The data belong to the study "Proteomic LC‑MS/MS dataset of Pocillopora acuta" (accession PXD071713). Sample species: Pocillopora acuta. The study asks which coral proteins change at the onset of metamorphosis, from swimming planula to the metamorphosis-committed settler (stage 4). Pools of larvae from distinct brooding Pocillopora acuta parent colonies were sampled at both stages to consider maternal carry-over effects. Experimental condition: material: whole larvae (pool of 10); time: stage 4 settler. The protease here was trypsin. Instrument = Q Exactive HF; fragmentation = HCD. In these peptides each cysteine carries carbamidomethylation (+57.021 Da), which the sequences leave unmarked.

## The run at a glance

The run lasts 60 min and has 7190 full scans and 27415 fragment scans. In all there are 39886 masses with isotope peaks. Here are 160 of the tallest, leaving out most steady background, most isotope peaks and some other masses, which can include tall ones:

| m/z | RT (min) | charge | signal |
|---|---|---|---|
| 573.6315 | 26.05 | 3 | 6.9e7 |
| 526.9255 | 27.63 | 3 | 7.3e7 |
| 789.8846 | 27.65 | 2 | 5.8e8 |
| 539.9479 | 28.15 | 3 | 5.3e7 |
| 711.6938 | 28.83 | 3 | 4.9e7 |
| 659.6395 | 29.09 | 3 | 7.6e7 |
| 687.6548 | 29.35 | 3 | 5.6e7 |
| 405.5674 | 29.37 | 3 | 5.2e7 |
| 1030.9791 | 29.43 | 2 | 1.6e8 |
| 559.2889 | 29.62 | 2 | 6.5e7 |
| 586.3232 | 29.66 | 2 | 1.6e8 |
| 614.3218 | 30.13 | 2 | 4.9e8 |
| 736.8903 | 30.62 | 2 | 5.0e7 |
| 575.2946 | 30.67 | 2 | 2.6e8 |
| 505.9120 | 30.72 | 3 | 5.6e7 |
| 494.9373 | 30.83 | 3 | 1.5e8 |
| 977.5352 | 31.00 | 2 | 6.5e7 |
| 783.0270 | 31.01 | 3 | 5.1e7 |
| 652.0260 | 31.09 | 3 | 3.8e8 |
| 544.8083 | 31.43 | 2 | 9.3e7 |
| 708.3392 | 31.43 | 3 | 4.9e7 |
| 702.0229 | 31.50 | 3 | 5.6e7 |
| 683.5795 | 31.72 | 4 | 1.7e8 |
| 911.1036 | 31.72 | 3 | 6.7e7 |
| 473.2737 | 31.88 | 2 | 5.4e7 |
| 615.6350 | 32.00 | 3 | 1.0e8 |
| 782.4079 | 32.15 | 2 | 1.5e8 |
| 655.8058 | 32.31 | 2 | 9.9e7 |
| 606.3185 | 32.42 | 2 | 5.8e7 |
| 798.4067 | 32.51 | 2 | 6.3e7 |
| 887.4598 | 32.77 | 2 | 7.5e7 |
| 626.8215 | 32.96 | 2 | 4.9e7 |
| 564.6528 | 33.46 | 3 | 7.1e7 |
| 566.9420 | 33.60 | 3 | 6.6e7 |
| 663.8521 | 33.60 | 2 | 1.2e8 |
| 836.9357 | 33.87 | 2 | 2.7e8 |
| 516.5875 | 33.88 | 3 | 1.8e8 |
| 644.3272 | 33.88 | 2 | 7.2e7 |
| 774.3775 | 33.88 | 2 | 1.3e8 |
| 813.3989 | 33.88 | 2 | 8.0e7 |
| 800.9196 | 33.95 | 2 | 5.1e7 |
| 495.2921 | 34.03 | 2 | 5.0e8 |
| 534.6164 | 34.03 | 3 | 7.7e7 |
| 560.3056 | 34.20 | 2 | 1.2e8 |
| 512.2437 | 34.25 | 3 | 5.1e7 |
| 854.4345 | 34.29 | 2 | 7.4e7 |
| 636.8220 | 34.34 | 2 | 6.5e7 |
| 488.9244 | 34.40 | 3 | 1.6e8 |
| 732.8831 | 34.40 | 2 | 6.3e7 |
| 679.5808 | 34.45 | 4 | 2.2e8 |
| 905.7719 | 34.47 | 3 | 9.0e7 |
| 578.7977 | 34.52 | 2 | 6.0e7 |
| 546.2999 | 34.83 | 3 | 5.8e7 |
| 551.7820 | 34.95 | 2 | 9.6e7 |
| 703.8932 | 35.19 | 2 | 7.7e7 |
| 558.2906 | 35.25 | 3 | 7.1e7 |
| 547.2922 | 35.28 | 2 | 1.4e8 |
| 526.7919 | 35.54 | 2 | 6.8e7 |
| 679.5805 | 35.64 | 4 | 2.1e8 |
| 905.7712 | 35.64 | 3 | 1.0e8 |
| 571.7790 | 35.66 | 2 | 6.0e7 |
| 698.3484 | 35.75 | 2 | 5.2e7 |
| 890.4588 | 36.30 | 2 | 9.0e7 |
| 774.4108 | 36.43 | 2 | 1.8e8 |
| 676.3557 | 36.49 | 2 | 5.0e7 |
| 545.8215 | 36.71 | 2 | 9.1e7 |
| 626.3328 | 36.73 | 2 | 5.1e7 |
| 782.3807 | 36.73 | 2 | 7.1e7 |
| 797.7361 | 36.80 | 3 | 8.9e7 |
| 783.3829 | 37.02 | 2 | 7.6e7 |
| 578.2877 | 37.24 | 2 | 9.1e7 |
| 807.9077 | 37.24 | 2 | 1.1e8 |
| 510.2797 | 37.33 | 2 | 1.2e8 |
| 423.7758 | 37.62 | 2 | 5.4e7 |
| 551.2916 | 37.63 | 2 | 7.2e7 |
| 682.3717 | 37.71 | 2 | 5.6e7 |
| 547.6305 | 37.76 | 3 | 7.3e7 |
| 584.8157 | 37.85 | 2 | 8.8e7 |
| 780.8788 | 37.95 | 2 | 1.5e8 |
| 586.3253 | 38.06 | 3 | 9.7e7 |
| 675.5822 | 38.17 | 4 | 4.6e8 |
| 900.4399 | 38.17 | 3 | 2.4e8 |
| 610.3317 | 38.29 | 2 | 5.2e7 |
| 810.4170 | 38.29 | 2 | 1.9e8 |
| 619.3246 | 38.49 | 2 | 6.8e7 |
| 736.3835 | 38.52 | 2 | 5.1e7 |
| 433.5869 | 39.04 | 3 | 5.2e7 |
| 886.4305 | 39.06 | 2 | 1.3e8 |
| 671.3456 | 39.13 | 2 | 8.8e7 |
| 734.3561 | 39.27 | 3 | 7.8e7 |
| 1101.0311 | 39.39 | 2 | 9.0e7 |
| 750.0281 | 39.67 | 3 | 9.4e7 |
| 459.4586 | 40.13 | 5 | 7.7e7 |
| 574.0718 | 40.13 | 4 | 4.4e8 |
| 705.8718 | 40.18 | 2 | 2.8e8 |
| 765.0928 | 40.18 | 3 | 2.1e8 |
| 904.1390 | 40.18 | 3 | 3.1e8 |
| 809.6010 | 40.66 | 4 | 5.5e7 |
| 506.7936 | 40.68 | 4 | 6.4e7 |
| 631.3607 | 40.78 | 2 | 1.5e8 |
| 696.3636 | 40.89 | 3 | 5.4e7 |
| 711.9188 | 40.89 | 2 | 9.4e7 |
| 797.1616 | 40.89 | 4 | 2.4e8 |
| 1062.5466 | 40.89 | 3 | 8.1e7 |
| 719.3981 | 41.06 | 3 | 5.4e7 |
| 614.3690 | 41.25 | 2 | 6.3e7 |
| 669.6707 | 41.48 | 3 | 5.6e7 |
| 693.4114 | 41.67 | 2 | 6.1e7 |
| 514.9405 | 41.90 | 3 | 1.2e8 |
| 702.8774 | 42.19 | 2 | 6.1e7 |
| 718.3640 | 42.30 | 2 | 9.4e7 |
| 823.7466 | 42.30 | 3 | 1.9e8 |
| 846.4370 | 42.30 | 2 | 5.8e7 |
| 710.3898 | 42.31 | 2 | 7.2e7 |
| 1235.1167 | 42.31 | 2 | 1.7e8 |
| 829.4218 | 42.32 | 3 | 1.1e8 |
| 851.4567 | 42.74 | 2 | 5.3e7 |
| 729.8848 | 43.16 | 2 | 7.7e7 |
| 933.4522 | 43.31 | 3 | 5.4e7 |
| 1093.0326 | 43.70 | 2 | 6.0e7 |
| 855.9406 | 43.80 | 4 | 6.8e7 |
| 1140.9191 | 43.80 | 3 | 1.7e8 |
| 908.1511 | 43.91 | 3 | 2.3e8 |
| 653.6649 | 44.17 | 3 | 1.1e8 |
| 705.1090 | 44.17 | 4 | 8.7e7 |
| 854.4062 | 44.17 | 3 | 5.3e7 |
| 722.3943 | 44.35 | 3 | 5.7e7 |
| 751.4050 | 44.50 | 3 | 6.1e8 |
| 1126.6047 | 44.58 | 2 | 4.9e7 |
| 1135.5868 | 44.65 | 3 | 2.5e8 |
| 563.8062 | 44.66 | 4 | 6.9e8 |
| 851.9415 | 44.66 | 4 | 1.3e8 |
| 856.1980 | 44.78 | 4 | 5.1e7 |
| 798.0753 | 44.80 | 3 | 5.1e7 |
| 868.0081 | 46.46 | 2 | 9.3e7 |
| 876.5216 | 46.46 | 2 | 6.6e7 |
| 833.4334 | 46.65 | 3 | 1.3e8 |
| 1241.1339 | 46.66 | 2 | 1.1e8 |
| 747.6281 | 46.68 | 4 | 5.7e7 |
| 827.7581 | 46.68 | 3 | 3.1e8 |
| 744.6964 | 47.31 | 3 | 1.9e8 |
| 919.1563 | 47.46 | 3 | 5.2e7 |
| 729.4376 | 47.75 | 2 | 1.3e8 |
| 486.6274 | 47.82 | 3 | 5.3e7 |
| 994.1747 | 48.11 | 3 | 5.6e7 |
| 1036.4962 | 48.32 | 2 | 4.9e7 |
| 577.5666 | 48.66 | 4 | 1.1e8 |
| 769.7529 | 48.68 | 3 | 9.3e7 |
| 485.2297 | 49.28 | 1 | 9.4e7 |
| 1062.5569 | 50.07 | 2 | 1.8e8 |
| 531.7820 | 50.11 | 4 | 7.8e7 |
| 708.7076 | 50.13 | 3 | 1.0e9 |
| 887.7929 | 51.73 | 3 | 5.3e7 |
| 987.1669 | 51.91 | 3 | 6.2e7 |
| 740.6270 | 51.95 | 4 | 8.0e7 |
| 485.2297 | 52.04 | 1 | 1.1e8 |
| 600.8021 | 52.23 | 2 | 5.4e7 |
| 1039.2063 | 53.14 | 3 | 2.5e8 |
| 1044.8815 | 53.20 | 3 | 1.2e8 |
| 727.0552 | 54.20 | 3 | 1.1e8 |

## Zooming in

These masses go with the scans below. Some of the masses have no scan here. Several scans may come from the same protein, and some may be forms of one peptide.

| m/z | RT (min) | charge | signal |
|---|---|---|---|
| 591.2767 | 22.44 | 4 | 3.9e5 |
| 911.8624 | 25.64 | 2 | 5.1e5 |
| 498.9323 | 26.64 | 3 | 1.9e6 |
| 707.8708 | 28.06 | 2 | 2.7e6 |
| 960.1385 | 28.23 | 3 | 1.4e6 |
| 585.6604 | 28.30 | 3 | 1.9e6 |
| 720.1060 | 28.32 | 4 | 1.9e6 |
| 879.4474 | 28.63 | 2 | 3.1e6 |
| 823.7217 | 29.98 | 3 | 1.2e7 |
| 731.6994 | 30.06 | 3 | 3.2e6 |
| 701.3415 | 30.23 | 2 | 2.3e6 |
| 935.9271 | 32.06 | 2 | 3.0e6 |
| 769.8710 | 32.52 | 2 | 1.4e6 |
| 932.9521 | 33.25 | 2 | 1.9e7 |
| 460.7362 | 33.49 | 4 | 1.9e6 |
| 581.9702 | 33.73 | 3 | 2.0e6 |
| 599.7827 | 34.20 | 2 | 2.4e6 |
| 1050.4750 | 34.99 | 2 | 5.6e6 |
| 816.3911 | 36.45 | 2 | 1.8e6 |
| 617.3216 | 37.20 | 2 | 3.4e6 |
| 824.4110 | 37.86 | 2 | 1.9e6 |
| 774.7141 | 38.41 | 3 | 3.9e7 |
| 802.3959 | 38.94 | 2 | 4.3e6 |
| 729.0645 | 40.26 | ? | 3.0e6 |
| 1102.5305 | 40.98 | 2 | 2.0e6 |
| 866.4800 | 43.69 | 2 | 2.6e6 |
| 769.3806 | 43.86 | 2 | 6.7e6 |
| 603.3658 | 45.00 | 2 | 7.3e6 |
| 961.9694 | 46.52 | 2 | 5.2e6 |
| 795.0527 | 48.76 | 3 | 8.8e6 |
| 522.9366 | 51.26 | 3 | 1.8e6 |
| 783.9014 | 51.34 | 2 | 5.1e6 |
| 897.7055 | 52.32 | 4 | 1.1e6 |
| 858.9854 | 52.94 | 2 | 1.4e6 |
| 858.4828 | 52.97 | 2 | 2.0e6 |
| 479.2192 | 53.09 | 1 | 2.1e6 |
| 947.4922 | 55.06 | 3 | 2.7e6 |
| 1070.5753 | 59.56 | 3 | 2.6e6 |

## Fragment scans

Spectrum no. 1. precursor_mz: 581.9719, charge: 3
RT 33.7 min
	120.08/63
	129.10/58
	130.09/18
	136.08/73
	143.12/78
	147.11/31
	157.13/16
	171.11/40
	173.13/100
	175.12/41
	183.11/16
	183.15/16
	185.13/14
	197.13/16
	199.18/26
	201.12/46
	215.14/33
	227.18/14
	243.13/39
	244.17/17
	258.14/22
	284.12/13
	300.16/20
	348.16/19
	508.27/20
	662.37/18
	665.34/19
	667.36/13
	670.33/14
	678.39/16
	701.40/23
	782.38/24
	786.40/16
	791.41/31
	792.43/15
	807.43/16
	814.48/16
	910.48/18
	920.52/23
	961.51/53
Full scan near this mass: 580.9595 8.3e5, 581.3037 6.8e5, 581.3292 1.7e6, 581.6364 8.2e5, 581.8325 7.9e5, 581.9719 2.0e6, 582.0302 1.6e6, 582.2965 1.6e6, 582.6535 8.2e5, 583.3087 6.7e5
First choice: AVELAANYKDMTFIR isolated at M+2
Reliability: 99%
Protein: Transketolase (pdam_00003282, A0A3M6TIH2, Pocillopora damicornis)
Explained peaks: imm(F) (120.08); imm(Y) (136.08); a2 (143.12); b2 (171.11); y1 (175.12); b3 (300.16); y11²⁺ (665.34); y5 (667.36); y6 (782.38); y13²⁺ (786.40); y7 (910.48)

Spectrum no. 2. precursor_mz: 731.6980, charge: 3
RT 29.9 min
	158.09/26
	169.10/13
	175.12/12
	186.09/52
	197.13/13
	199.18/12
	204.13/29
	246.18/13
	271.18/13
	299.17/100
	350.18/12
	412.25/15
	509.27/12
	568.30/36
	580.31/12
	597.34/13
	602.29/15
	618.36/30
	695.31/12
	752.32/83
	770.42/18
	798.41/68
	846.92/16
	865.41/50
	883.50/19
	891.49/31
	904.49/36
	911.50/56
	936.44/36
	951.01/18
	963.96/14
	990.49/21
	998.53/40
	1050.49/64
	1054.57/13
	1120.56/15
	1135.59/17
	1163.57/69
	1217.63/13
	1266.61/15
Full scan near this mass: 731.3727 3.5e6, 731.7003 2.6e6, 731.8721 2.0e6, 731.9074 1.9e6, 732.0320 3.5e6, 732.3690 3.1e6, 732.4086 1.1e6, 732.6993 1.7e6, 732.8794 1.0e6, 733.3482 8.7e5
First choice: ATRGDTPVIYENEEPFAVGK
Reliability: 90%
Protein: Transketolase (pdam_00003282, A0A3M6TIH2, Pocillopora damicornis)
Explained peaks: y2 (204.13); b7²⁺ (350.18); b6 (602.29); y6 (618.36); a8 (770.42); b8 (798.41); a9 (883.50); b9 (911.50); y9 (990.49)

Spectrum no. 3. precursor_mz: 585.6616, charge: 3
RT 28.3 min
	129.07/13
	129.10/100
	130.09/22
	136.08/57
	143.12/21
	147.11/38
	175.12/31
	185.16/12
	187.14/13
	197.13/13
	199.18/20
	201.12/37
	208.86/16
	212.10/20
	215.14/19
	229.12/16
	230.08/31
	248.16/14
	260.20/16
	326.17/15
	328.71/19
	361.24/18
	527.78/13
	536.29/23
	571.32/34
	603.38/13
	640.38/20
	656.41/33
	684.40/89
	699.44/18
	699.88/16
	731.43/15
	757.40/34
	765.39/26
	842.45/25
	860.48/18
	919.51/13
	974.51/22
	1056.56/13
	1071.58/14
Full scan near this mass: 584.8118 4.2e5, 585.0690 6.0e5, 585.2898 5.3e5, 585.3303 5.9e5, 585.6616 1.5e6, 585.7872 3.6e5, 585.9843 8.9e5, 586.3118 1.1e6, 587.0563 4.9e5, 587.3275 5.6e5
First choice: ALRETLPNEQELTIK
Reliability: 99%
Protein: Proteasome subunit alpha type (pdam_00000203, A0A3M6UX03, Pocillopora damicornis)
Explained peaks: y1-H2O (129.10); y1-NH3 (130.09); y1 (147.11); y2 (260.20); y3 (361.24); y9-NH3²⁺ (527.78); y9²⁺ (536.29); b5 (571.32); y5 (603.38); a6 (656.41); b6 (684.40); y6 (731.43); y14²⁺ (842.45); y7 (860.48); y8 (974.51); y9 (1071.58)

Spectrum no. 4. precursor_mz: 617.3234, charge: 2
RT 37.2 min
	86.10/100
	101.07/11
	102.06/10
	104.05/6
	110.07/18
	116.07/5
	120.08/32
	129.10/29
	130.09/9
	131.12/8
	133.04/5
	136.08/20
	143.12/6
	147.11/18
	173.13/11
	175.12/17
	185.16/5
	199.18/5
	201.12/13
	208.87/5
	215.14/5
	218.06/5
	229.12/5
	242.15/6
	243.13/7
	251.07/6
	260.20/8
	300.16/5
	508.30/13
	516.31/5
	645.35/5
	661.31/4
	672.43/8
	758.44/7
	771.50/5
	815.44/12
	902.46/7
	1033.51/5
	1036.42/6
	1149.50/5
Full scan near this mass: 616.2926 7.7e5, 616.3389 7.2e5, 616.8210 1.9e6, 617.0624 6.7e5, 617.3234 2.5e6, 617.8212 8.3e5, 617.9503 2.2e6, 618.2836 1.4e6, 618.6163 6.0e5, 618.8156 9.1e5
First choice: CGPM(+15.99)VLDALIK isolated at M+1
Reliability: 80%
Competing matches: something else, probability 20%
Explained peaks: imm(L/I) (86.10); imm(M) (104.05); y1-H2O (129.10); y1-NH3 (130.09); a1 (133.04); y1 (147.11); b2 (218.06); y2 (260.20); internal-LDA (300.16); y9²⁺ (508.30); y6 (672.43); y7 (771.50)

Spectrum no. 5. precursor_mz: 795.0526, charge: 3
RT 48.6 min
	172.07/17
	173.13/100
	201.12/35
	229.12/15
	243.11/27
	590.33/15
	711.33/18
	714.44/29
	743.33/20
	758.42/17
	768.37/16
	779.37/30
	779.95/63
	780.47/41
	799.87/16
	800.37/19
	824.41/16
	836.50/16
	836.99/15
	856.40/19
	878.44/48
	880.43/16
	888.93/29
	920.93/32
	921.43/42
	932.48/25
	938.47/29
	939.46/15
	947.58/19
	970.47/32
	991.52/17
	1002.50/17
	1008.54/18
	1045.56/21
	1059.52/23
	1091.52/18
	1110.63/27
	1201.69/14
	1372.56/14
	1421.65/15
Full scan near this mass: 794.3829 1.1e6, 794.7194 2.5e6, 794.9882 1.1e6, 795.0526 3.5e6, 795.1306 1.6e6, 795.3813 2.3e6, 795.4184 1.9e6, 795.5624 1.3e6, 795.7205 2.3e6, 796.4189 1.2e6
First choice: no peptide assigned

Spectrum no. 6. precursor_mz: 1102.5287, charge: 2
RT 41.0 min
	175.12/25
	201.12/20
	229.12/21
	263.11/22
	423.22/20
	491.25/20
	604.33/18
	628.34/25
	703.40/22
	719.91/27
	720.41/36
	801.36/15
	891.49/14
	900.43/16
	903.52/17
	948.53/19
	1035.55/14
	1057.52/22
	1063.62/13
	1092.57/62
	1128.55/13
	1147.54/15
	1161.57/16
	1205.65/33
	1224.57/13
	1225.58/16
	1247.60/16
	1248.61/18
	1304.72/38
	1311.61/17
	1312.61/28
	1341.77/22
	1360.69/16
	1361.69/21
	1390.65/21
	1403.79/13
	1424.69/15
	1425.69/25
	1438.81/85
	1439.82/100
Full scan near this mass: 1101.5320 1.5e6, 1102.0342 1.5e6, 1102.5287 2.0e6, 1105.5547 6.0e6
First choice: DLLSEHSFFAPLDEDQNVK
Reliability: 60%
Competing matches: something else, probability 40%
Protein: DOMON domain-containing protein (pdam_00001465, A0A3M6V4H2, Pocillopora damicornis), if the peptide is right
Explained peaks: a2 (201.12); b2 (229.12); y9 (1057.52); y10 (1128.55); b10 (1147.54)

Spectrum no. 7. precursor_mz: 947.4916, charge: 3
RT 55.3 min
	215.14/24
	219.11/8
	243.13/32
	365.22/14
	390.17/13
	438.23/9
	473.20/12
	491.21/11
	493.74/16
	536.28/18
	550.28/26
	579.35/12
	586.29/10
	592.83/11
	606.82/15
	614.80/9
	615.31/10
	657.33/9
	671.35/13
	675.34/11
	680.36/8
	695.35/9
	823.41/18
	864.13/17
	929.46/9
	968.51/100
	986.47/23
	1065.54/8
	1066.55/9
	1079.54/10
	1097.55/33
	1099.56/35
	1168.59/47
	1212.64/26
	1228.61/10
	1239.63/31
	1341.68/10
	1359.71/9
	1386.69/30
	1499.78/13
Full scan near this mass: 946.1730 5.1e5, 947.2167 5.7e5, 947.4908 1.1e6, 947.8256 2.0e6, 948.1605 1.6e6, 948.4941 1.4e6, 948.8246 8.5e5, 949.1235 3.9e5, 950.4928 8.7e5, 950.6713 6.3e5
First choice: IEPPDKAWQYLLFAAEPYETIAFK
Reliability: 99%
Protein: Splicing factor 3A subunit 2 (pdam_00004033, A0A3M6UBY6, Pocillopora damicornis)
Explained peaks: a2 (215.14); internal-FA (219.11); b2 (243.13); y3 (365.22); internal-EPY (390.17); internal-PPDK (438.23); y5 (579.35); b10²⁺ (614.80); b10²⁺ M+1 (615.31); b11²⁺ (671.35); internal-PYETIA (675.34); b6 (680.36); internal-PPDKAW (695.35); y8 (968.51); b9 (1065.54); y9-H2O (1079.54); y9 (1097.55); y10 (1168.59); b10 (1228.61); y11 (1239.63); b11 (1341.68); y12 (1386.69); y13 (1499.78)

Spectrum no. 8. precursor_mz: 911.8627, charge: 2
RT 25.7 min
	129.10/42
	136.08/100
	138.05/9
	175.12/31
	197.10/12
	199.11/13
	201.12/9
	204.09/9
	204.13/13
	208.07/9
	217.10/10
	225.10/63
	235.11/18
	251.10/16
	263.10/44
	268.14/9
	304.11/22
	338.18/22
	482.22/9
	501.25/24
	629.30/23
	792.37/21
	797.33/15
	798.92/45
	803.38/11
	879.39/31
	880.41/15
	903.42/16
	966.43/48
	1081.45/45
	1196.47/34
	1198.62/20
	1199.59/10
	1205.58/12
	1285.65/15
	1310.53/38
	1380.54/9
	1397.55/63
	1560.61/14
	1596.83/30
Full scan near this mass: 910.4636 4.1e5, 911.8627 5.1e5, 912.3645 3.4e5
First choice: FDYSNDDSSYQYYR
Reliability: 99%
Protein: F5/8 type C domain-containing protein (pdam_00005599, A0A3M6TKE2, Pocillopora damicornis)
Explained peaks: imm(Y) (136.08); y1 (175.12); a2 (235.11); internal-YS (251.10); b2 (263.10); y2 (338.18); y3 (501.25); y4 (629.30); y5 (792.37); y6 (879.39); y7 (966.43); y8 (1081.45); y9 (1196.47); y10 (1310.53); y11-NH3 (1380.54); y11 (1397.55); y12 (1560.61)

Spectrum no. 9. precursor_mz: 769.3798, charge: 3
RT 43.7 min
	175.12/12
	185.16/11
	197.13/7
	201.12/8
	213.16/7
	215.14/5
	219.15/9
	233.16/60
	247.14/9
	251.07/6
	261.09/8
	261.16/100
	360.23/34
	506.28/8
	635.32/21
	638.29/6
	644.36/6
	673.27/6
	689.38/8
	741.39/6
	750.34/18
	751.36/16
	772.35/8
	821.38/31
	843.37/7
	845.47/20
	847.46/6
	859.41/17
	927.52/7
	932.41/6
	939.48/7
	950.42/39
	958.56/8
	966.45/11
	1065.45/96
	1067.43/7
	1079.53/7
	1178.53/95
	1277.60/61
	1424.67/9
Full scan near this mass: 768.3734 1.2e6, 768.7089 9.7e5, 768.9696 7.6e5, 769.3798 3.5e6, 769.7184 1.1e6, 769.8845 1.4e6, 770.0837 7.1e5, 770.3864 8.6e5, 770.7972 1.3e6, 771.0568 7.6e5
First choice: HVECFVAEQNMIGVAMGLAAR isolated at M+3
Reliability: 85%
Competing matches: something else, probability 15%
Protein: Transketolase (pdam_00003282, A0A3M6TIH2, Pocillopora damicornis)
Explained peaks: y1 (175.12); b5 (673.27); y7 (689.38); b6 (772.35); b7 (843.37); y9 (845.47); y10 (958.56)

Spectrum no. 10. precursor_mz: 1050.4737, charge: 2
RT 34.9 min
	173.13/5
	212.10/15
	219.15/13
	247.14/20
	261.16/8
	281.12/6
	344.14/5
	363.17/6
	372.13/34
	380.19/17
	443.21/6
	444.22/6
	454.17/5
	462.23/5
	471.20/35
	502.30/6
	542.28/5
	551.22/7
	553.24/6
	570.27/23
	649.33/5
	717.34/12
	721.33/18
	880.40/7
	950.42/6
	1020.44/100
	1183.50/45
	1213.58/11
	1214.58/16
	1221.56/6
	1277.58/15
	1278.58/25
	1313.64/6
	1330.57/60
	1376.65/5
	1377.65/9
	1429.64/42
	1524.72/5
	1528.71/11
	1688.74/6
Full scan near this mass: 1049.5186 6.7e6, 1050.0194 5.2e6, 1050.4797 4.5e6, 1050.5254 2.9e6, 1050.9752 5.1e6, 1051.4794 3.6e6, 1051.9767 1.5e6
First choice: SIPNCVVFYPSDAVSCER
Reliability: 90%
Protein: Transketolase (pdam_00003282, A0A3M6TIH2, Pocillopora damicornis)
Explained peaks: a2 (173.13); internal-PN (212.10); internal-VF-CO (219.15); internal-VF (247.14); internal-PNC (372.13); internal-PNCV (471.20); y4 (551.22); internal-PNCVV (570.27); internal-PNCVVF (717.34); y6 (721.33); y16²⁺ (950.42); y9 (1020.44); y10 (1183.50); y11 (1330.57); y12 (1429.64); y13 (1528.71); y14 (1688.74)

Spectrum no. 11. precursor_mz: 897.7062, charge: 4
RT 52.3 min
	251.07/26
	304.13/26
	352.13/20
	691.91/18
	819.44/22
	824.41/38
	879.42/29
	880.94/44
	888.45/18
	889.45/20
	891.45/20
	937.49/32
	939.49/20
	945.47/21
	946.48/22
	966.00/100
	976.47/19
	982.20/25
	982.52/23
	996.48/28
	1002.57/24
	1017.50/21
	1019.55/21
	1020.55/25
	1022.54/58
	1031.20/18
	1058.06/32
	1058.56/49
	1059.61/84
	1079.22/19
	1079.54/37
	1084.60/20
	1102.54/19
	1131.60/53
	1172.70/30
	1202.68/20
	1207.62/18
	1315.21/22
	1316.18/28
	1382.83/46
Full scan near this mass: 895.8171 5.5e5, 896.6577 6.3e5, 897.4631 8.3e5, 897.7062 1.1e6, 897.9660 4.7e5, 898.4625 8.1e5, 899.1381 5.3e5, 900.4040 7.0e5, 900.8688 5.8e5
First choice: FGM(+15.99)GSFSNISEFVEHFENKPLIGGDSGVLTLLK isolated at M+2
Reliability: 55%
Competing matches: something else, probability 45%
Protein: Dual adapter for phosphotyrosine and 3-phosphotyrosine and 3-phosphoinositide (pdam_00015697, A0A3M6TZB4, Pocillopora damicornis), if the peptide is right
Explained peaks: b3 (352.13); y14²⁺ (691.91); y10 (1002.57); y19²⁺ (1019.55); y11 (1059.61); y12 (1172.70); y24²⁺ (1315.21); y14 (1382.83)

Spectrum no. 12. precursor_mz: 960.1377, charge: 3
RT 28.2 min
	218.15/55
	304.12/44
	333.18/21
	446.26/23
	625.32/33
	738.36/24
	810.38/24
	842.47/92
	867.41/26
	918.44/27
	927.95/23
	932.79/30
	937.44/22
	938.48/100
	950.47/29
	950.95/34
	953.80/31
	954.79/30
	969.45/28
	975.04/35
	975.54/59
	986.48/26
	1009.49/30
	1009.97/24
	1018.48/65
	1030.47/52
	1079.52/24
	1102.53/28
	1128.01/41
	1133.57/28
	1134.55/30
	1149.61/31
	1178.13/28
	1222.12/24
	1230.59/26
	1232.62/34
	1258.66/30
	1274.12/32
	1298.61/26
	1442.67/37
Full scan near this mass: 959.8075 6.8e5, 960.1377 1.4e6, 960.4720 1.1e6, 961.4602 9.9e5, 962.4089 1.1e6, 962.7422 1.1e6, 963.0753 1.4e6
First choice: SM(+15.99)SNSGPHDLRPQPVTDTVPAVELDAK isolated at M+1
Reliability: 90%
Protein: Transketolase (pdam_00003282, A0A3M6TIH2, Pocillopora damicornis)
Explained peaks: y2 (218.15); y3 (333.18); y4 (446.26); internal-PAVELD (625.32); b15²⁺ (810.38); y8 (842.47); precursor-CH4SO³⁺ (938.48); precursor-H2O³⁺ (953.80); y18²⁺ (975.04); y18²⁺ M+1 (975.54); b19-H2O²⁺ (1009.49); b19-NH3²⁺ (1009.97); b19²⁺ (1018.48); b21²⁺ (1102.53); y21²⁺ (1149.61); y22²⁺ (1178.13); y12 (1258.66)

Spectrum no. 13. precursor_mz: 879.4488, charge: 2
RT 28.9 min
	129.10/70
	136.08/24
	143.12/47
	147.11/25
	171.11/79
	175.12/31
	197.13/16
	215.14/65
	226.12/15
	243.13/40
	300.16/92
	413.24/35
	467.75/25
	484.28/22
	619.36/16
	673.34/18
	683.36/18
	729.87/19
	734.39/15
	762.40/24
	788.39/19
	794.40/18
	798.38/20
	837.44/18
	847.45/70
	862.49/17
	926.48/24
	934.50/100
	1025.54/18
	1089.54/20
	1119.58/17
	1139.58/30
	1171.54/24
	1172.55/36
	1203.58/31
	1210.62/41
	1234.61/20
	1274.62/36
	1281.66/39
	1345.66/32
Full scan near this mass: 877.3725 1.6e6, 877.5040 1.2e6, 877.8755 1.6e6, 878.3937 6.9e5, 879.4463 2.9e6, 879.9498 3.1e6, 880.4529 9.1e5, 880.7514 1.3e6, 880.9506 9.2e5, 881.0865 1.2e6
First choice: AVELAANYKDM(+15.99)TFIR
Reliability: 99%
Protein: Transketolase (pdam_00003282, A0A3M6TIH2, Pocillopora damicornis)
Explained peaks: imm(Y) (136.08); a2 (143.12); b2 (171.11); y1 (175.12); internal-EL-CO (215.14); internal-EL (243.13); b3 (300.16); b4 (413.24); b5 (484.28); y5 (683.36); y12²⁺ (729.87); y6-CH4SO (734.39); y13-CH4SO²⁺ (762.40); y13²⁺ (794.40); y6 (798.38); precursor-CH4SO²⁺ (847.45); y7 (926.48); y8-CH4SO (1025.54); y8 (1089.54); y9-CH4SO (1139.58); y9 (1203.58); y10-CH4SO (1210.62); y10 (1274.62); y11-CH4SO (1281.66); y11 (1345.66)

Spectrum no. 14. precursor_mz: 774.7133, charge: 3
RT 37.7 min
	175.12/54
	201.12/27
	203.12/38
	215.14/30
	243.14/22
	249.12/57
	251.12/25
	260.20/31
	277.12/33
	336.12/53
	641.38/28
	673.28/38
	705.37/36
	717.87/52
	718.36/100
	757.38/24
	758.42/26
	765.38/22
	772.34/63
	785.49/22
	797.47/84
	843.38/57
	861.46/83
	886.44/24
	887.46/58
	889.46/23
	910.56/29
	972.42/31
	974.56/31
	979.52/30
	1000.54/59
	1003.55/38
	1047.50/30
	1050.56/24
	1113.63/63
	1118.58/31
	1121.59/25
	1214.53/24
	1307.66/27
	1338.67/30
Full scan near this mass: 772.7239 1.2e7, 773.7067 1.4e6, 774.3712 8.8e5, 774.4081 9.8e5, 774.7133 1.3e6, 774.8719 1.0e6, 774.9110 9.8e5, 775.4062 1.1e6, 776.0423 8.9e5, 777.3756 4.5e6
First choice: HVECFVAEQNMIGVAM(+15.99)GLAAR isolated at M+3
Reliability: 90%
Protein: Transketolase (pdam_00003282, A0A3M6TIH2, Pocillopora damicornis)
Explained peaks: y1 (175.12); b5 (673.28); y7 (705.37); y15-H2O²⁺ (765.38); b6 (772.34); y9-CH4SO (797.47); b7 (843.38); y9 (861.46); b8 (972.42); b10 (1214.53)

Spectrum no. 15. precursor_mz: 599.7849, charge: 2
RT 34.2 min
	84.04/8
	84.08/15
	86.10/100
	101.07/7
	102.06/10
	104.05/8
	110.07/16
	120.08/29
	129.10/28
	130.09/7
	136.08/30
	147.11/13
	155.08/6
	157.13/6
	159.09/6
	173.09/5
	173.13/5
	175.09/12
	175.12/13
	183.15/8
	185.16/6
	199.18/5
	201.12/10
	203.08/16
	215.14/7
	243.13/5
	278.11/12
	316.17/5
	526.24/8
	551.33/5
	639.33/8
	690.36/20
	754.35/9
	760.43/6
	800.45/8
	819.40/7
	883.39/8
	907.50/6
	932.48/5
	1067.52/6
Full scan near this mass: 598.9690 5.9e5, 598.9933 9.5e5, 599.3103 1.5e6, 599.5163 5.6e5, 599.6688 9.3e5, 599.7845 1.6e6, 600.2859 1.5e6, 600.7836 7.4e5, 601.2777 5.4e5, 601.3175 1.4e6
First choice: MALEDIGM(+15.99)FR
Reliability: 99%
Protein: Transketolase (pdam_00003282, A0A3M6TIH2, Pocillopora damicornis)
Explained peaks: imm(E-H2O) (84.04); imm(L/I) (86.10); imm(E) (102.06); imm(M) (104.05); imm(F) (120.08); a2 (175.09); y1 (175.12); b2 (203.08); internal-LE-CO (215.14); internal-LE (243.13); b3 (316.17); y4 (526.24); y5 (639.33); y6-CH4SO (690.36); y6 (754.35); y7-CH4SO (819.40); y7 (883.39); y8-CH4SO (932.48); y9 (1067.52)

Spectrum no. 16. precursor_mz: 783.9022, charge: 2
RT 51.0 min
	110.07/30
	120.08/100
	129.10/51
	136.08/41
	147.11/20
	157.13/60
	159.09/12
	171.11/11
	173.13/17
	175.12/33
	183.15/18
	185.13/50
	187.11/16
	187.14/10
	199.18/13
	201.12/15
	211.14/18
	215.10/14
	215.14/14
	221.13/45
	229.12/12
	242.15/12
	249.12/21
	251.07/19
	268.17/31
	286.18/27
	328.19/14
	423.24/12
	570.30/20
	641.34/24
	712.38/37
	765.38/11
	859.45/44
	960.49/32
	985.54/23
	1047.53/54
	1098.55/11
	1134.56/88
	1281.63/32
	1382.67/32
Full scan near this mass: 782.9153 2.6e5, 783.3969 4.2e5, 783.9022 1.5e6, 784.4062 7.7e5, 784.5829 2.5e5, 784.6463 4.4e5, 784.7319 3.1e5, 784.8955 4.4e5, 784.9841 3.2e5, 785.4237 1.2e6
First choice: AITFSSTFAAFFTR
Reliability: 99%
Protein: Transketolase (pdam_00003282, A0A3M6TIH2, Pocillopora damicornis)
Explained peaks: imm(F) (120.08); a2 (157.13); y1 (175.12); b2 (185.13); internal-IT-CO (187.14); internal-IT (215.14); internal-TF-CO (221.13); internal-TF (249.12); b3-H2O (268.17); b3 (286.18); y3 (423.24); y4 (570.30); y5 (641.34); y6 (712.38); y7 (859.45); y8 (960.49); y9 (1047.53); y10 (1134.56); y11 (1281.63); y12 (1382.67)

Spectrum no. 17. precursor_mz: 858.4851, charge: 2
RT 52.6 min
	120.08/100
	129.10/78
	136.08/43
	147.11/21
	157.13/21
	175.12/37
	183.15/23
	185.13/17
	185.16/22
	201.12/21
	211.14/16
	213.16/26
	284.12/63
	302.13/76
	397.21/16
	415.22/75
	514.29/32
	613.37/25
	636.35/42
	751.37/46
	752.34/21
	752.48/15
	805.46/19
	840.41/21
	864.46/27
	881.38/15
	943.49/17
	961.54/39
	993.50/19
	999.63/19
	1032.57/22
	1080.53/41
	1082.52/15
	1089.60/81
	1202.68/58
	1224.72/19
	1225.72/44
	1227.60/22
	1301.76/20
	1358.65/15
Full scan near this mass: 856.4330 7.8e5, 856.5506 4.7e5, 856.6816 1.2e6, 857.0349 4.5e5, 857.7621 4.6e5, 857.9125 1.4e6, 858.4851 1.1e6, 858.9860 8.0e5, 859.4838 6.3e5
First choice: DSVLVIGAGVTMIEALK
Reliability: 99%
Protein: Transketolase (pdam_00003282, A0A3M6TIH2, Pocillopora damicornis)
Explained peaks: y1-H2O (129.10); y1 (147.11); b3-H2O (284.12); b3 (302.13); b4-H2O (397.21); b4 (415.22); b5 (514.29); y7 (805.46); y9 (961.54); y10 (1032.57); y11 (1089.60); y12 (1202.68); y13 (1301.76)

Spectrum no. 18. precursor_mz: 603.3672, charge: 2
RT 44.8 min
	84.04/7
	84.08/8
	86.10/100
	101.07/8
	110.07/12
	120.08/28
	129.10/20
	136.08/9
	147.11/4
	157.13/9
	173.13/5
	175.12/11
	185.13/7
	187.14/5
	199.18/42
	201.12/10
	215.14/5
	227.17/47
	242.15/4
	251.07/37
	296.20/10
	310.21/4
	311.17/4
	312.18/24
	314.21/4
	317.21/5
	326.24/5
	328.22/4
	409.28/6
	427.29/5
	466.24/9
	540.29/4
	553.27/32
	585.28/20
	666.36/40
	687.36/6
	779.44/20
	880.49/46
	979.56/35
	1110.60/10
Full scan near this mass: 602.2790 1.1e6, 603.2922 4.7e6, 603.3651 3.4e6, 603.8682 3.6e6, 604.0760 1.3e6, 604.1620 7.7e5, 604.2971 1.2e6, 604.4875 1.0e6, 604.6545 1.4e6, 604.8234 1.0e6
First choice: no confident match

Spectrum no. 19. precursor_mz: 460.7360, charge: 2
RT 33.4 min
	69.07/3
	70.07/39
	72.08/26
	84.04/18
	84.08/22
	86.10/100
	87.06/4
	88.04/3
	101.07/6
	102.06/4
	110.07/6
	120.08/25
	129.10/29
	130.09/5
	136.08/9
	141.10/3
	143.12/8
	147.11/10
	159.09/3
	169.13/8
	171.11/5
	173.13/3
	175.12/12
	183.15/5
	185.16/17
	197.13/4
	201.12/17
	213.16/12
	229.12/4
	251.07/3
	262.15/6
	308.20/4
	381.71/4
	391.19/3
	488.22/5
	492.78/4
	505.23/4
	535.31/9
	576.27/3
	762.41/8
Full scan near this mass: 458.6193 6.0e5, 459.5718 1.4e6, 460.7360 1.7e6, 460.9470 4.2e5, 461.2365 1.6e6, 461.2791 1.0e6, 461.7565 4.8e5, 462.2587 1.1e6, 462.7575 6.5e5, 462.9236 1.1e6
First choice: KTWNESR
Reliability: 70%
Competing matches: something else, probability 30%
Protein: Uncharacterized protein (PMEA_00032353, A0AAU9XY64, Pocillopora meandrina), if the peptide is right
Explained peaks: imm(E-H2O) (84.04); imm(K-NH3) (84.08); imm(N) (87.06); imm(E) (102.06); imm(W) (159.09); y1 (175.12); y2 (262.15); y3 (391.19); y4-NH3 (488.22); y4 (505.23)

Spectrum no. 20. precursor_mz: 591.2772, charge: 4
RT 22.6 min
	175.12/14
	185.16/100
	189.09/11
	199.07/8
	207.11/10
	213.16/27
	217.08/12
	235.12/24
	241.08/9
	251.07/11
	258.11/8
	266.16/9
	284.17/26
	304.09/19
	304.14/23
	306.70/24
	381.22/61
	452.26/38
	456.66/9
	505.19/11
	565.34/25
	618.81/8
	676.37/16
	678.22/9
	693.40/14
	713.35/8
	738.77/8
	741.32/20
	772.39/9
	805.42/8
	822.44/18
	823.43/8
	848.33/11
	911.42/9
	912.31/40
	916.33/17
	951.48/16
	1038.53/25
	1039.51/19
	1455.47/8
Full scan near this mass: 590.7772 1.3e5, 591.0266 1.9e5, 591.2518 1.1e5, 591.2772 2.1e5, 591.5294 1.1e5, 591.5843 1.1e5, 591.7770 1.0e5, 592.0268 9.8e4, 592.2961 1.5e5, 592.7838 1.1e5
First choice: VIYAYHM(+15.99)DDPTSEEEIAPHK isolated at M+1
Reliability: 85%
Competing matches: something else, probability 15%
Protein: DOMON domain-containing protein (pdam_00001465, A0A3M6V4H2, Pocillopora damicornis)
Explained peaks: a2 (185.16); internal-TS (189.09); internal-SE-H2O (199.07); b2 (213.16); internal-SE (217.08); internal-PH (235.12); y2-H2O (266.16); y2 (284.17); y3 (381.22); y4 (452.26); y5 (565.34); y7-H2O (805.42); y7 (823.43); y9 (1039.51)

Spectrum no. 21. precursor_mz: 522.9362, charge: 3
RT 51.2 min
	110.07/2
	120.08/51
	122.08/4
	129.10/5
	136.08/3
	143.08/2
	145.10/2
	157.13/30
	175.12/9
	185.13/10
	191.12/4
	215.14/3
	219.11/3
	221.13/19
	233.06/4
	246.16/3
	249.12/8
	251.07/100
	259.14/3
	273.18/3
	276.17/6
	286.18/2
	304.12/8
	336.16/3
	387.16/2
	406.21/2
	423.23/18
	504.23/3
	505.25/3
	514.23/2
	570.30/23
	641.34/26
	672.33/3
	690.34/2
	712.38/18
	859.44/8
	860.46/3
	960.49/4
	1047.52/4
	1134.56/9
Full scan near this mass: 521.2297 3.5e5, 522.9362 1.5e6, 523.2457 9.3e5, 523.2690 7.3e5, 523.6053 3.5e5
The same neutral mass as scan 16, at another charge and at about the same time. The peaks in common include that scan's y3, y4, y5, y6, y7, y8, y9 and y10.
First choice: AITFSSTFAAFFTR
Reliability: 99%
Protein: Transketolase (pdam_00003282, A0A3M6TIH2, Pocillopora damicornis)
Explained peaks: imm(F) (120.08); a2 (157.13); y1 (175.12); b2 (185.13); internal-FA-CO (191.12); internal-IT (215.14); internal-FA (219.11); internal-TF-CO (221.13); internal-TF (249.12); y2-NH3 (259.14); y2 (276.17); b3 (286.18); internal-TFS (336.16); y3-NH3 (406.21); y3 (423.23); y4 (570.30); y5 (641.34); b7-H2O (690.34); y6 (712.38); y7 (859.44); y8 (960.49); y9 (1047.52); y10 (1134.56)

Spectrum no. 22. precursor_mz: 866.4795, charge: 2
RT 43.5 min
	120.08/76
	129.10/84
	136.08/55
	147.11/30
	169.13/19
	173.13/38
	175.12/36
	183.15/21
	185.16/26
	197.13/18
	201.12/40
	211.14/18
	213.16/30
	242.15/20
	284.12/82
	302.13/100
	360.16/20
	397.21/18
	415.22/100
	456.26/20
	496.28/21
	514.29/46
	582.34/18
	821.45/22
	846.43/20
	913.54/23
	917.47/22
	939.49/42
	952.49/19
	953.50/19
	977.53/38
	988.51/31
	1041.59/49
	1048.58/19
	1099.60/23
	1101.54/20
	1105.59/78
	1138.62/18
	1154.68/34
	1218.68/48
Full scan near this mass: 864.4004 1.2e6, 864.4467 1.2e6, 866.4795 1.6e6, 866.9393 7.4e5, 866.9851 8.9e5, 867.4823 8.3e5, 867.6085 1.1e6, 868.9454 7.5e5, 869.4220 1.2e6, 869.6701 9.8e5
Compared with scan 17, the neutral mass is about 15.99 Da heavier. Shared peaks include that scan's b3, b4, b5 and y1. Shifted by that mass: scan 17's y7 to 821.45, y9 to 977.53, y10 to 1048.58, y11 to 1105.59, y12 to 1218.68.
First choice: DSVLVIGAGVTM(+15.99)IEALK
Reliability: 99%
Protein: Transketolase (pdam_00003282, A0A3M6TIH2, Pocillopora damicornis)
Explained peaks: y1-H2O (129.10); y1 (147.11); internal-VT-CO (173.13); internal-VL-CO (185.16); internal-VT (201.12); internal-VL (213.16); internal-IGA (242.15); b3-H2O (284.12); b3 (302.13); b4-H2O (397.21); b4 (415.22); b5-H2O (496.28); b5 (514.29); y7 (821.45); y9-CH4SO (913.54); y9 (977.53); y11-CH4SO (1041.59); y10 (1048.58); y11 (1105.59); y12-CH4SO (1154.68); y12 (1218.68)

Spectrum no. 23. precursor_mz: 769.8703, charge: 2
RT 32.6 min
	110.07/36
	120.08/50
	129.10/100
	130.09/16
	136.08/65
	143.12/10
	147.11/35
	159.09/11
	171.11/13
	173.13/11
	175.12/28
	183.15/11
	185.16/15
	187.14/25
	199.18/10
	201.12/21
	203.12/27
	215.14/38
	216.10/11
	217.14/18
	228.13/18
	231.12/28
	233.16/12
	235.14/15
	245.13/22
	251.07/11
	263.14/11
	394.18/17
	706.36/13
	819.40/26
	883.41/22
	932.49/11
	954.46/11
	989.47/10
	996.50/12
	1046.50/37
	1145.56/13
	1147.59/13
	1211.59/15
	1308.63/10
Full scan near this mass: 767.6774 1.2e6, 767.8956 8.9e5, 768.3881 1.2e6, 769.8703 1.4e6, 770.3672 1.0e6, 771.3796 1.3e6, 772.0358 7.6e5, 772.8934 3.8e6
First choice: MVYVGGLAEEVDEK
Reliability: 90%
Protein: Peptidyl-prolyl cis-trans isomerase E (pdam_00000833, A0A3M6TVF7, Pocillopora damicornis)
Explained peaks: y1-H2O (129.10); y1-NH3 (130.09); imm(Y) (136.08); y1 (147.11); a2 (203.12); internal-GGL (228.13); b2 (231.12); b3 (394.18); y9 (989.47); y10 (1046.50); y11 (1145.56); y12 (1308.63)

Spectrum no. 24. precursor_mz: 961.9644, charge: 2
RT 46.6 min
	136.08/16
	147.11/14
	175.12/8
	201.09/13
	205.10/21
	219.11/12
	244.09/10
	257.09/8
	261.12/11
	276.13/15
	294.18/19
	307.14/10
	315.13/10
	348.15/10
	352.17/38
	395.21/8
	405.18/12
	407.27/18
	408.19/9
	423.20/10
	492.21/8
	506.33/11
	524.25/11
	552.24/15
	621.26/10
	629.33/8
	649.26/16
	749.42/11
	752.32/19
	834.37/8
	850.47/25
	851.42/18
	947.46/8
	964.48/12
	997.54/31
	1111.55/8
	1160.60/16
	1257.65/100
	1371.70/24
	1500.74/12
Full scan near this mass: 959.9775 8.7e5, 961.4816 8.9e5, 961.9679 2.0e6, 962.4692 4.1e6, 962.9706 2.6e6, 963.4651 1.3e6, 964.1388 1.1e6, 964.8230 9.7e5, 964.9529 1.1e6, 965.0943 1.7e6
First choice: FGFAENPYFTNEVLFK
Reliability: 90%
Protein: Protein SET (pdam_00000188, A0A3M6UWX5, Pocillopora damicornis)
Explained peaks: imm(Y) (136.08); y1 (147.11); internal-AE (201.09); b2 (205.10); internal-FA (219.11); internal-EN (244.09); internal-PY (261.12); internal-GFA (276.13); y2 (294.18); internal-AEN (315.13); internal-FAE (348.15); b3 (352.17); a4 (395.21); internal-GFAE (405.18); y3 (407.27); internal-PYF (408.19); b4 (423.20); y4 (506.33); a5 (524.25); b5 (552.24); y10²⁺ (629.33); b6-NH3 (649.26); y6 (749.42); internal-PYFTNE (752.32); y7 (850.47); y14-NH3²⁺ (851.42); y8 (997.54); y9 (1160.60); y10 (1257.65); y11 (1371.70); y12 (1500.74)

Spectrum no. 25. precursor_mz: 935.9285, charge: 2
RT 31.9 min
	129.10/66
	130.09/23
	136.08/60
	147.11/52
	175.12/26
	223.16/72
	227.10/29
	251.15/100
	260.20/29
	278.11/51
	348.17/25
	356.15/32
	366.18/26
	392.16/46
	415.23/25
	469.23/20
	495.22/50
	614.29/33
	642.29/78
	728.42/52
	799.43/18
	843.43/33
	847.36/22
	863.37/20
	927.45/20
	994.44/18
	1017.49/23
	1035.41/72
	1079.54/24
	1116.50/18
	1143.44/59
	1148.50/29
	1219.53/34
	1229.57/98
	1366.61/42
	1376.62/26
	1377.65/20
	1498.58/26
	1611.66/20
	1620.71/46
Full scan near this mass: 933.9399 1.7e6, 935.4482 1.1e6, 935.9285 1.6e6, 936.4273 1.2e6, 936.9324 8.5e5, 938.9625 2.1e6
First choice: HLDEFPDCEPEELIK
Reliability: 99%
Protein: Proteasome subunit alpha type (pdam_00000203, A0A3M6UX03, Pocillopora damicornis)
Explained peaks: y1-H2O (129.10); y1-NH3 (130.09); y1 (147.11); a2 (223.16); internal-EP (227.10); b2 (251.15); y2 (260.20); b3-H2O (348.17); internal-EPE (356.15); b3 (366.18); internal-PEEL (469.23); b4 (495.22); a5 (614.29); b5 (642.29); y6 (728.42); y8 (1017.49); b9 (1143.44); y10 (1229.57); b12 (1498.58); b13 (1611.66); y13 (1620.71)

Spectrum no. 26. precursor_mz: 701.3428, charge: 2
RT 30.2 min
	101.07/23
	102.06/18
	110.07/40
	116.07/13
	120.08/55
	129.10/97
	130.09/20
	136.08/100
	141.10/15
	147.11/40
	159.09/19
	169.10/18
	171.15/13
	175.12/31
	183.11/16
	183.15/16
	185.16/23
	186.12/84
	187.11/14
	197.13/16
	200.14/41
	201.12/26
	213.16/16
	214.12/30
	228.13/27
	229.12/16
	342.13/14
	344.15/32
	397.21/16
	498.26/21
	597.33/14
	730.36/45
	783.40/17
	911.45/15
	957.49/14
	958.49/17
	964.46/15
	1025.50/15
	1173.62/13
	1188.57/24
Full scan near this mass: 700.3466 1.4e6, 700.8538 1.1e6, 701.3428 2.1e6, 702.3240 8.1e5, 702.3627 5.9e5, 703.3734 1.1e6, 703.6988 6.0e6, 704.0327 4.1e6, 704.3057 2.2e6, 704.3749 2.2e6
First choice: NVYNQWVTSYK
Reliability: 99%
Protein: F5/8 type C domain-containing protein (pdam_00005599, A0A3M6TKE2, Pocillopora damicornis)
Explained peaks: imm(Q) (101.07); y1-H2O (129.10); y1-NH3 (130.09); imm(Y) (136.08); y1 (147.11); imm(W) (159.09); a2 (186.12); b2 (214.12); y3 (397.21); y4 (498.26); y5 (597.33); y6 (783.40); y8 (1025.50); y9 (1188.57)

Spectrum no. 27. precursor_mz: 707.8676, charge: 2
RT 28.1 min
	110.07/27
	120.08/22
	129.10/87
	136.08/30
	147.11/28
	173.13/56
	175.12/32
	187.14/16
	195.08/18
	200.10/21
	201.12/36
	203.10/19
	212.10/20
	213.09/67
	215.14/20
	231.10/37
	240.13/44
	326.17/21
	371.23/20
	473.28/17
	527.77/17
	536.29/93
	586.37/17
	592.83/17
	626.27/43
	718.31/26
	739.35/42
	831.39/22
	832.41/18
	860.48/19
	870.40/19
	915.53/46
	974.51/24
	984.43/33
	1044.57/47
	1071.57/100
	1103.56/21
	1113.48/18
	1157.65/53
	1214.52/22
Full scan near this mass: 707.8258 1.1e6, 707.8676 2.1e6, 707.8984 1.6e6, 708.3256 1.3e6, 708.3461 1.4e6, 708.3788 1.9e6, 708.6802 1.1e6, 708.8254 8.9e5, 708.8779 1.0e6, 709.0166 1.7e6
Against scan 3, this peptide measures about 340.24 Da lighter. The peaks in common include that scan's y1, y7, y8, y9 and y9²⁺.
First choice: ETLPNEQELTIK
Reliability: 90%
Protein: Proteasome subunit alpha type (pdam_00000203, A0A3M6UX03, Pocillopora damicornis)
Explained peaks: y1-H2O (129.10); y1 (147.11); a2 (203.10); b2-H2O (213.09); b2 (231.10); b3-H2O (326.17); y9-NH3²⁺ (527.77); y9²⁺ (536.29); y10²⁺ (592.83); y7 (860.48); y8 (974.51); y9 (1071.57)
Apparently also in the isolation window: SLTENMICAGYR, 2+, precursor 707.83. Ions: y1 (175.12); b2 (201.12); y5 (626.27); y6 (739.35); y7 (870.40); y8 (984.43); y9 (1113.48)

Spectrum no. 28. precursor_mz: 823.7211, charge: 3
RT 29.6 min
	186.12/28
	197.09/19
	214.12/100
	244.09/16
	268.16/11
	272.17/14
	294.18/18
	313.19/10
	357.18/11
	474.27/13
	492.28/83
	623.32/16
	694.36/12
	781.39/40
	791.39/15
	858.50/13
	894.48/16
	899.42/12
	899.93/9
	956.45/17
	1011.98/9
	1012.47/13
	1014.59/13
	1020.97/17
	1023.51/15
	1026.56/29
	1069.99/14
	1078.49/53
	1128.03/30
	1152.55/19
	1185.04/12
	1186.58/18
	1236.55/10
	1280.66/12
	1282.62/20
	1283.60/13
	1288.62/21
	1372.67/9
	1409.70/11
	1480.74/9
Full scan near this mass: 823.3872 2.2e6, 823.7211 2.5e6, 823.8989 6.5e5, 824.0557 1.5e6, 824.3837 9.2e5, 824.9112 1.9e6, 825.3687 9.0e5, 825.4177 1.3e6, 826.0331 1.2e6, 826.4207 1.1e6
First choice: unassigned

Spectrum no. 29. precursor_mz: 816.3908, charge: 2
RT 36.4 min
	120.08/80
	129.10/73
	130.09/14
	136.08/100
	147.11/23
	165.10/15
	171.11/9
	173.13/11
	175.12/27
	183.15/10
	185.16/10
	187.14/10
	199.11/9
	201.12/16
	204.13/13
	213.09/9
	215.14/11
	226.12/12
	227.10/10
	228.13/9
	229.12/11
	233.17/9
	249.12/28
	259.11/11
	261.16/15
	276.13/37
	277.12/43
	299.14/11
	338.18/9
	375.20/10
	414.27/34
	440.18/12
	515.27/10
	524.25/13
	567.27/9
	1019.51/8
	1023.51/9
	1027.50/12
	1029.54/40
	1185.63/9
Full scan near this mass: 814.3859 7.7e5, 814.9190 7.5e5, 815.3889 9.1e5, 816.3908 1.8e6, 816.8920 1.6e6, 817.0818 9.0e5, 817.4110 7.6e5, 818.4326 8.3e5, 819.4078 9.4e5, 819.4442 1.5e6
First choice: EFYYPENAGFPIGK
Reliability: 90%
Protein: DOMON domain-containing protein (pdam_00001465, A0A3M6V4H2, Pocillopora damicornis)
Explained peaks: imm(F) (120.08); y1-H2O (129.10); y1-NH3 (130.09); imm(Y) (136.08); y1 (147.11); internal-IG (171.11); internal-PE-CO (199.11); y2 (204.13); internal-PE (227.10); a2 (249.12); b2-H2O (259.11); internal-AGF (276.13); b2 (277.12); y4 (414.27); b3 (440.18); y10²⁺ (515.27); y10 (1029.54)

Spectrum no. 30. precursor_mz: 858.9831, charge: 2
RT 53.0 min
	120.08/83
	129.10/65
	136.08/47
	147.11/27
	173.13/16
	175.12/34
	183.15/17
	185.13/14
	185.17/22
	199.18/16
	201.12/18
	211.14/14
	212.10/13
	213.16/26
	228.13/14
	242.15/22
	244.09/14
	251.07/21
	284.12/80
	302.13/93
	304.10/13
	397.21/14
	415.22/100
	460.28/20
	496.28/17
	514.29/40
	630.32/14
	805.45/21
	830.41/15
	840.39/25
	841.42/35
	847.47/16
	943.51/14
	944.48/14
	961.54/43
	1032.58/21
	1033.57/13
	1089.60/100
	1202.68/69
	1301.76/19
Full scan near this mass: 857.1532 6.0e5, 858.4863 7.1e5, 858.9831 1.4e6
First choice: DSVLVIGAGVTMIEALK isolated at M+1
Reliability: 99%
Protein: Transketolase (pdam_00003282, A0A3M6TIH2, Pocillopora damicornis)
Explained peaks: y1-H2O (129.10); y1 (147.11); internal-VT-CO (173.13); internal-AL (185.13); internal-VL-CO (185.17); internal-VT (201.12); internal-VL (213.16); internal-AGV (228.13); internal-IGA (242.15); b3-H2O (284.12); b3 (302.13); b4-H2O (397.21); b4 (415.22); y4 (460.28); b5-H2O (496.28); b5 (514.29); y7 (805.45); y9 (961.54); y10 (1032.58); y11 (1089.60); y12 (1202.68); y13 (1301.76)

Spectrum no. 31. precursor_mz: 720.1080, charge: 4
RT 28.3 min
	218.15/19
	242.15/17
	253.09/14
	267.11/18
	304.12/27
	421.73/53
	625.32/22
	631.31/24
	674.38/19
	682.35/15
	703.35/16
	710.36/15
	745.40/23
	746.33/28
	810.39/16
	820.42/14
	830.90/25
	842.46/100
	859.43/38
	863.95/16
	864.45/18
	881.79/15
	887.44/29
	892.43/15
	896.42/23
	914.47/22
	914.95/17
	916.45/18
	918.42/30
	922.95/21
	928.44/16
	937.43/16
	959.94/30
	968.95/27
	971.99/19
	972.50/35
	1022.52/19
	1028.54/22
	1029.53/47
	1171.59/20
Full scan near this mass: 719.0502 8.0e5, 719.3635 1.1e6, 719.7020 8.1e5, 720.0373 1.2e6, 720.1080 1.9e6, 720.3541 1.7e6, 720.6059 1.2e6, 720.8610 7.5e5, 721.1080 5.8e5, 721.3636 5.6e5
First choice: SM(+15.99)SNSGPHDLRPQPVTDTVPAVELDAK
Reliability: 90%
Protein: Transketolase (pdam_00003282, A0A3M6TIH2, Pocillopora damicornis)
Explained peaks: y2 (218.15); y8²⁺ (421.73); internal-PAVELD (625.32); y6 (674.38); y7 (745.40); b15²⁺ (810.39); y8 (842.46); y25³⁺ (881.79); b17²⁺ (918.42); b18-H2O²⁺ (959.94); b18²⁺ (968.95)

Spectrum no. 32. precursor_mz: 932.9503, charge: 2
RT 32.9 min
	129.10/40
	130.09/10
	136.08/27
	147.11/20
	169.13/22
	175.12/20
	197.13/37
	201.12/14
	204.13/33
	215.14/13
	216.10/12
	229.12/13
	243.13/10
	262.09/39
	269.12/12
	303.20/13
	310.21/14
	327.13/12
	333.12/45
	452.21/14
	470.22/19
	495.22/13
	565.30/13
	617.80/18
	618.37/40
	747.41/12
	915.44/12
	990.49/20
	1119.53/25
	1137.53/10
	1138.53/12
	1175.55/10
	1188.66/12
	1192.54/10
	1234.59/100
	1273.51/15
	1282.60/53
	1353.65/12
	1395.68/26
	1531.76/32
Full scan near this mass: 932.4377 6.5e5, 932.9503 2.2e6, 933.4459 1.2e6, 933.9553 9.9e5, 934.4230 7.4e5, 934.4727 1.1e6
Compared with scan 2, this peptide measures about 328.19 Da lighter. Recurring here: that scan's y2 and y9. Moved by the same mass: that scan's b8 to 470.22 (b5 here).
First choice: GDTPVIYENEEPFAVGK
Reliability: 99%
Protein: Transketolase (pdam_00003282, A0A3M6TIH2, Pocillopora damicornis)
Explained peaks: y1-H2O (129.10); y1-NH3 (130.09); imm(Y) (136.08); y1 (147.11); y2 (204.13); y3 (303.20); internal-PVI (310.21); b5-H2O (452.21); b5 (470.22); b6-H2O (565.30); y7 (747.41); y9 (990.49); y10 (1119.53); y11 (1282.60); y12 (1395.68)

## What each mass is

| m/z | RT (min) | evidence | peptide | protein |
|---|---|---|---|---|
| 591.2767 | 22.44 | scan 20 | VIYAYHM(+15.99)DDPTSEEEIAPHK isolated at M+1 | DOMON domain-containing protein (A0A3M6V4H2) |
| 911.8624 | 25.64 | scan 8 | FDYSNDDSSYQYYR | F5/8 type C domain-containing protein (A0A3M6TKE2) |
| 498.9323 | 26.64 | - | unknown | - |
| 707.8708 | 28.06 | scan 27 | ETLPNEQELTIK | Proteasome subunit alpha type (A0A3M6UX03) |
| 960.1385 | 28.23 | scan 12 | SM(+15.99)SNSGPHDLRPQPVTDTVPAVELDAK isolated at M+1 | Transketolase (A0A3M6TIH2) |
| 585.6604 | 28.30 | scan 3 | ALRETLPNEQELTIK | Proteasome subunit alpha type (A0A3M6UX03) |
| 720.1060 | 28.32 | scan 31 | SM(+15.99)SNSGPHDLRPQPVTDTVPAVELDAK | Transketolase (A0A3M6TIH2) |
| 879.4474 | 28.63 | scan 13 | AVELAANYKDM(+15.99)TFIR | Transketolase (A0A3M6TIH2) |
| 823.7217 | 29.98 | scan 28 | unknown | - |
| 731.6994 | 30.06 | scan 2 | ATRGDTPVIYENEEPFAVGK | Transketolase (A0A3M6TIH2) |
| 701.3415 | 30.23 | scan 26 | NVYNQWVTSYK | F5/8 type C domain-containing protein (A0A3M6TKE2) |
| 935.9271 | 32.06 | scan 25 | HLDEFPDCEPEELIK | Proteasome subunit alpha type (A0A3M6UX03) |
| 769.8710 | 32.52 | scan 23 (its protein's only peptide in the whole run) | MVYVGGLAEEVDEK | Peptidyl-prolyl cis-trans isomerase E (A0A3M6TVF7) (rests on one peptide) |
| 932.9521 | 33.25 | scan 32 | GDTPVIYENEEPFAVGK | Transketolase (A0A3M6TIH2) |
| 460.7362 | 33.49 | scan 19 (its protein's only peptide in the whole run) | KTWNESR (uncertain) | Uncharacterized protein (A0AAU9XY64), if the peptide is right (rests on one peptide) |
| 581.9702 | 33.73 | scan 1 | AVELAANYKDMTFIR isolated at M+2 | Transketolase (A0A3M6TIH2) |
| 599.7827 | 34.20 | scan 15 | MALEDIGM(+15.99)FR | Transketolase (A0A3M6TIH2) |
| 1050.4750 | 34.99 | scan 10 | SIPNCVVFYPSDAVSCER | Transketolase (A0A3M6TIH2) |
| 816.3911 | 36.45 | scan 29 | EFYYPENAGFPIGK | DOMON domain-containing protein (A0A3M6V4H2) |
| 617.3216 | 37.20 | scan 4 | CGPM(+15.99)VLDALIK isolated at M+1 (uncertain) | - |
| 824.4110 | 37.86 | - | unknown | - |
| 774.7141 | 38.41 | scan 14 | HVECFVAEQNMIGVAM(+15.99)GLAAR isolated at M+3 | Transketolase (A0A3M6TIH2) |
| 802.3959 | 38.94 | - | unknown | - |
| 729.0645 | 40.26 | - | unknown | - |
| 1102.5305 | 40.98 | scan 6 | DLLSEHSFFAPLDEDQNVK (uncertain) | DOMON domain-containing protein (A0A3M6V4H2), if the peptide is right |
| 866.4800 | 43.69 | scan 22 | DSVLVIGAGVTM(+15.99)IEALK | Transketolase (A0A3M6TIH2) |
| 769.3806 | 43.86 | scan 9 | HVECFVAEQNMIGVAMGLAAR isolated at M+3 | Transketolase (A0A3M6TIH2) |
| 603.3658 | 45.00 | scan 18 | unknown | - |
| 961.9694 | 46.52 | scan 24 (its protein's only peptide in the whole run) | FGFAENPYFTNEVLFK | Protein SET (A0A3M6UWX5) (rests on one peptide) |
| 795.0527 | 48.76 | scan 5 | unknown | - |
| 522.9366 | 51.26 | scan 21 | AITFSSTFAAFFTR | Transketolase (A0A3M6TIH2) |
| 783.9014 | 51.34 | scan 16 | AITFSSTFAAFFTR | Transketolase (A0A3M6TIH2) |
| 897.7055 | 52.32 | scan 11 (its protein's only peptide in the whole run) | FGM(+15.99)GSFSNISEFVEHFENKPLIGGDSGVLTLLK isolated at M+2 (uncertain) | Dual adapter for phosphotyrosine and 3-phosphotyrosine and 3-phosphoinositide (A0A3M6TZB4), if the peptide is right (rests on one peptide) |
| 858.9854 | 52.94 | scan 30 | DSVLVIGAGVTMIEALK isolated at M+1 | Transketolase (A0A3M6TIH2) |
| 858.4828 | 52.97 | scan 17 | DSVLVIGAGVTMIEALK | Transketolase (A0A3M6TIH2) |
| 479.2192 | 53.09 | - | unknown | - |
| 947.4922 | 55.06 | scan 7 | IEPPDKAWQYLLFAAEPYETIAFK | Splicing factor 3A subunit 2 (A0A3M6UBY6) |
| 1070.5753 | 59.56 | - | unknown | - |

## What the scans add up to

- Scans 1, 2, 9, 10, 12, 13, 14, 15, 16, 17, 21, 22, 30, 31 and 32: 9 peptides of Transketolase (pdam_00003282, A0A3M6TIH2, Pocillopora damicornis). These scans cover residues 280-306, 363-383, 386-399, 433-495 and 505-521 of its 623 residues.
- Scans 3, 25 and 27: 3 peptides of Proteasome subunit alpha type (pdam_00000203, A0A3M6UX03, Pocillopora damicornis). These scans cover residues 175-189 and 194-208 of its 270 residues.
- Scans 8 and 26: 2 peptides of F5/8 type C domain-containing protein (pdam_00005599, A0A3M6TKE2, Pocillopora damicornis). These scans cover residues 314-338 of its 621 residues.
- Scans 20 and 29: 2 peptides of DOMON domain-containing protein (pdam_00001465, A0A3M6V4H2, Pocillopora damicornis). These scans cover residues 145-164 and 289-302 of its 611 residues. Scan 6 may belong here too.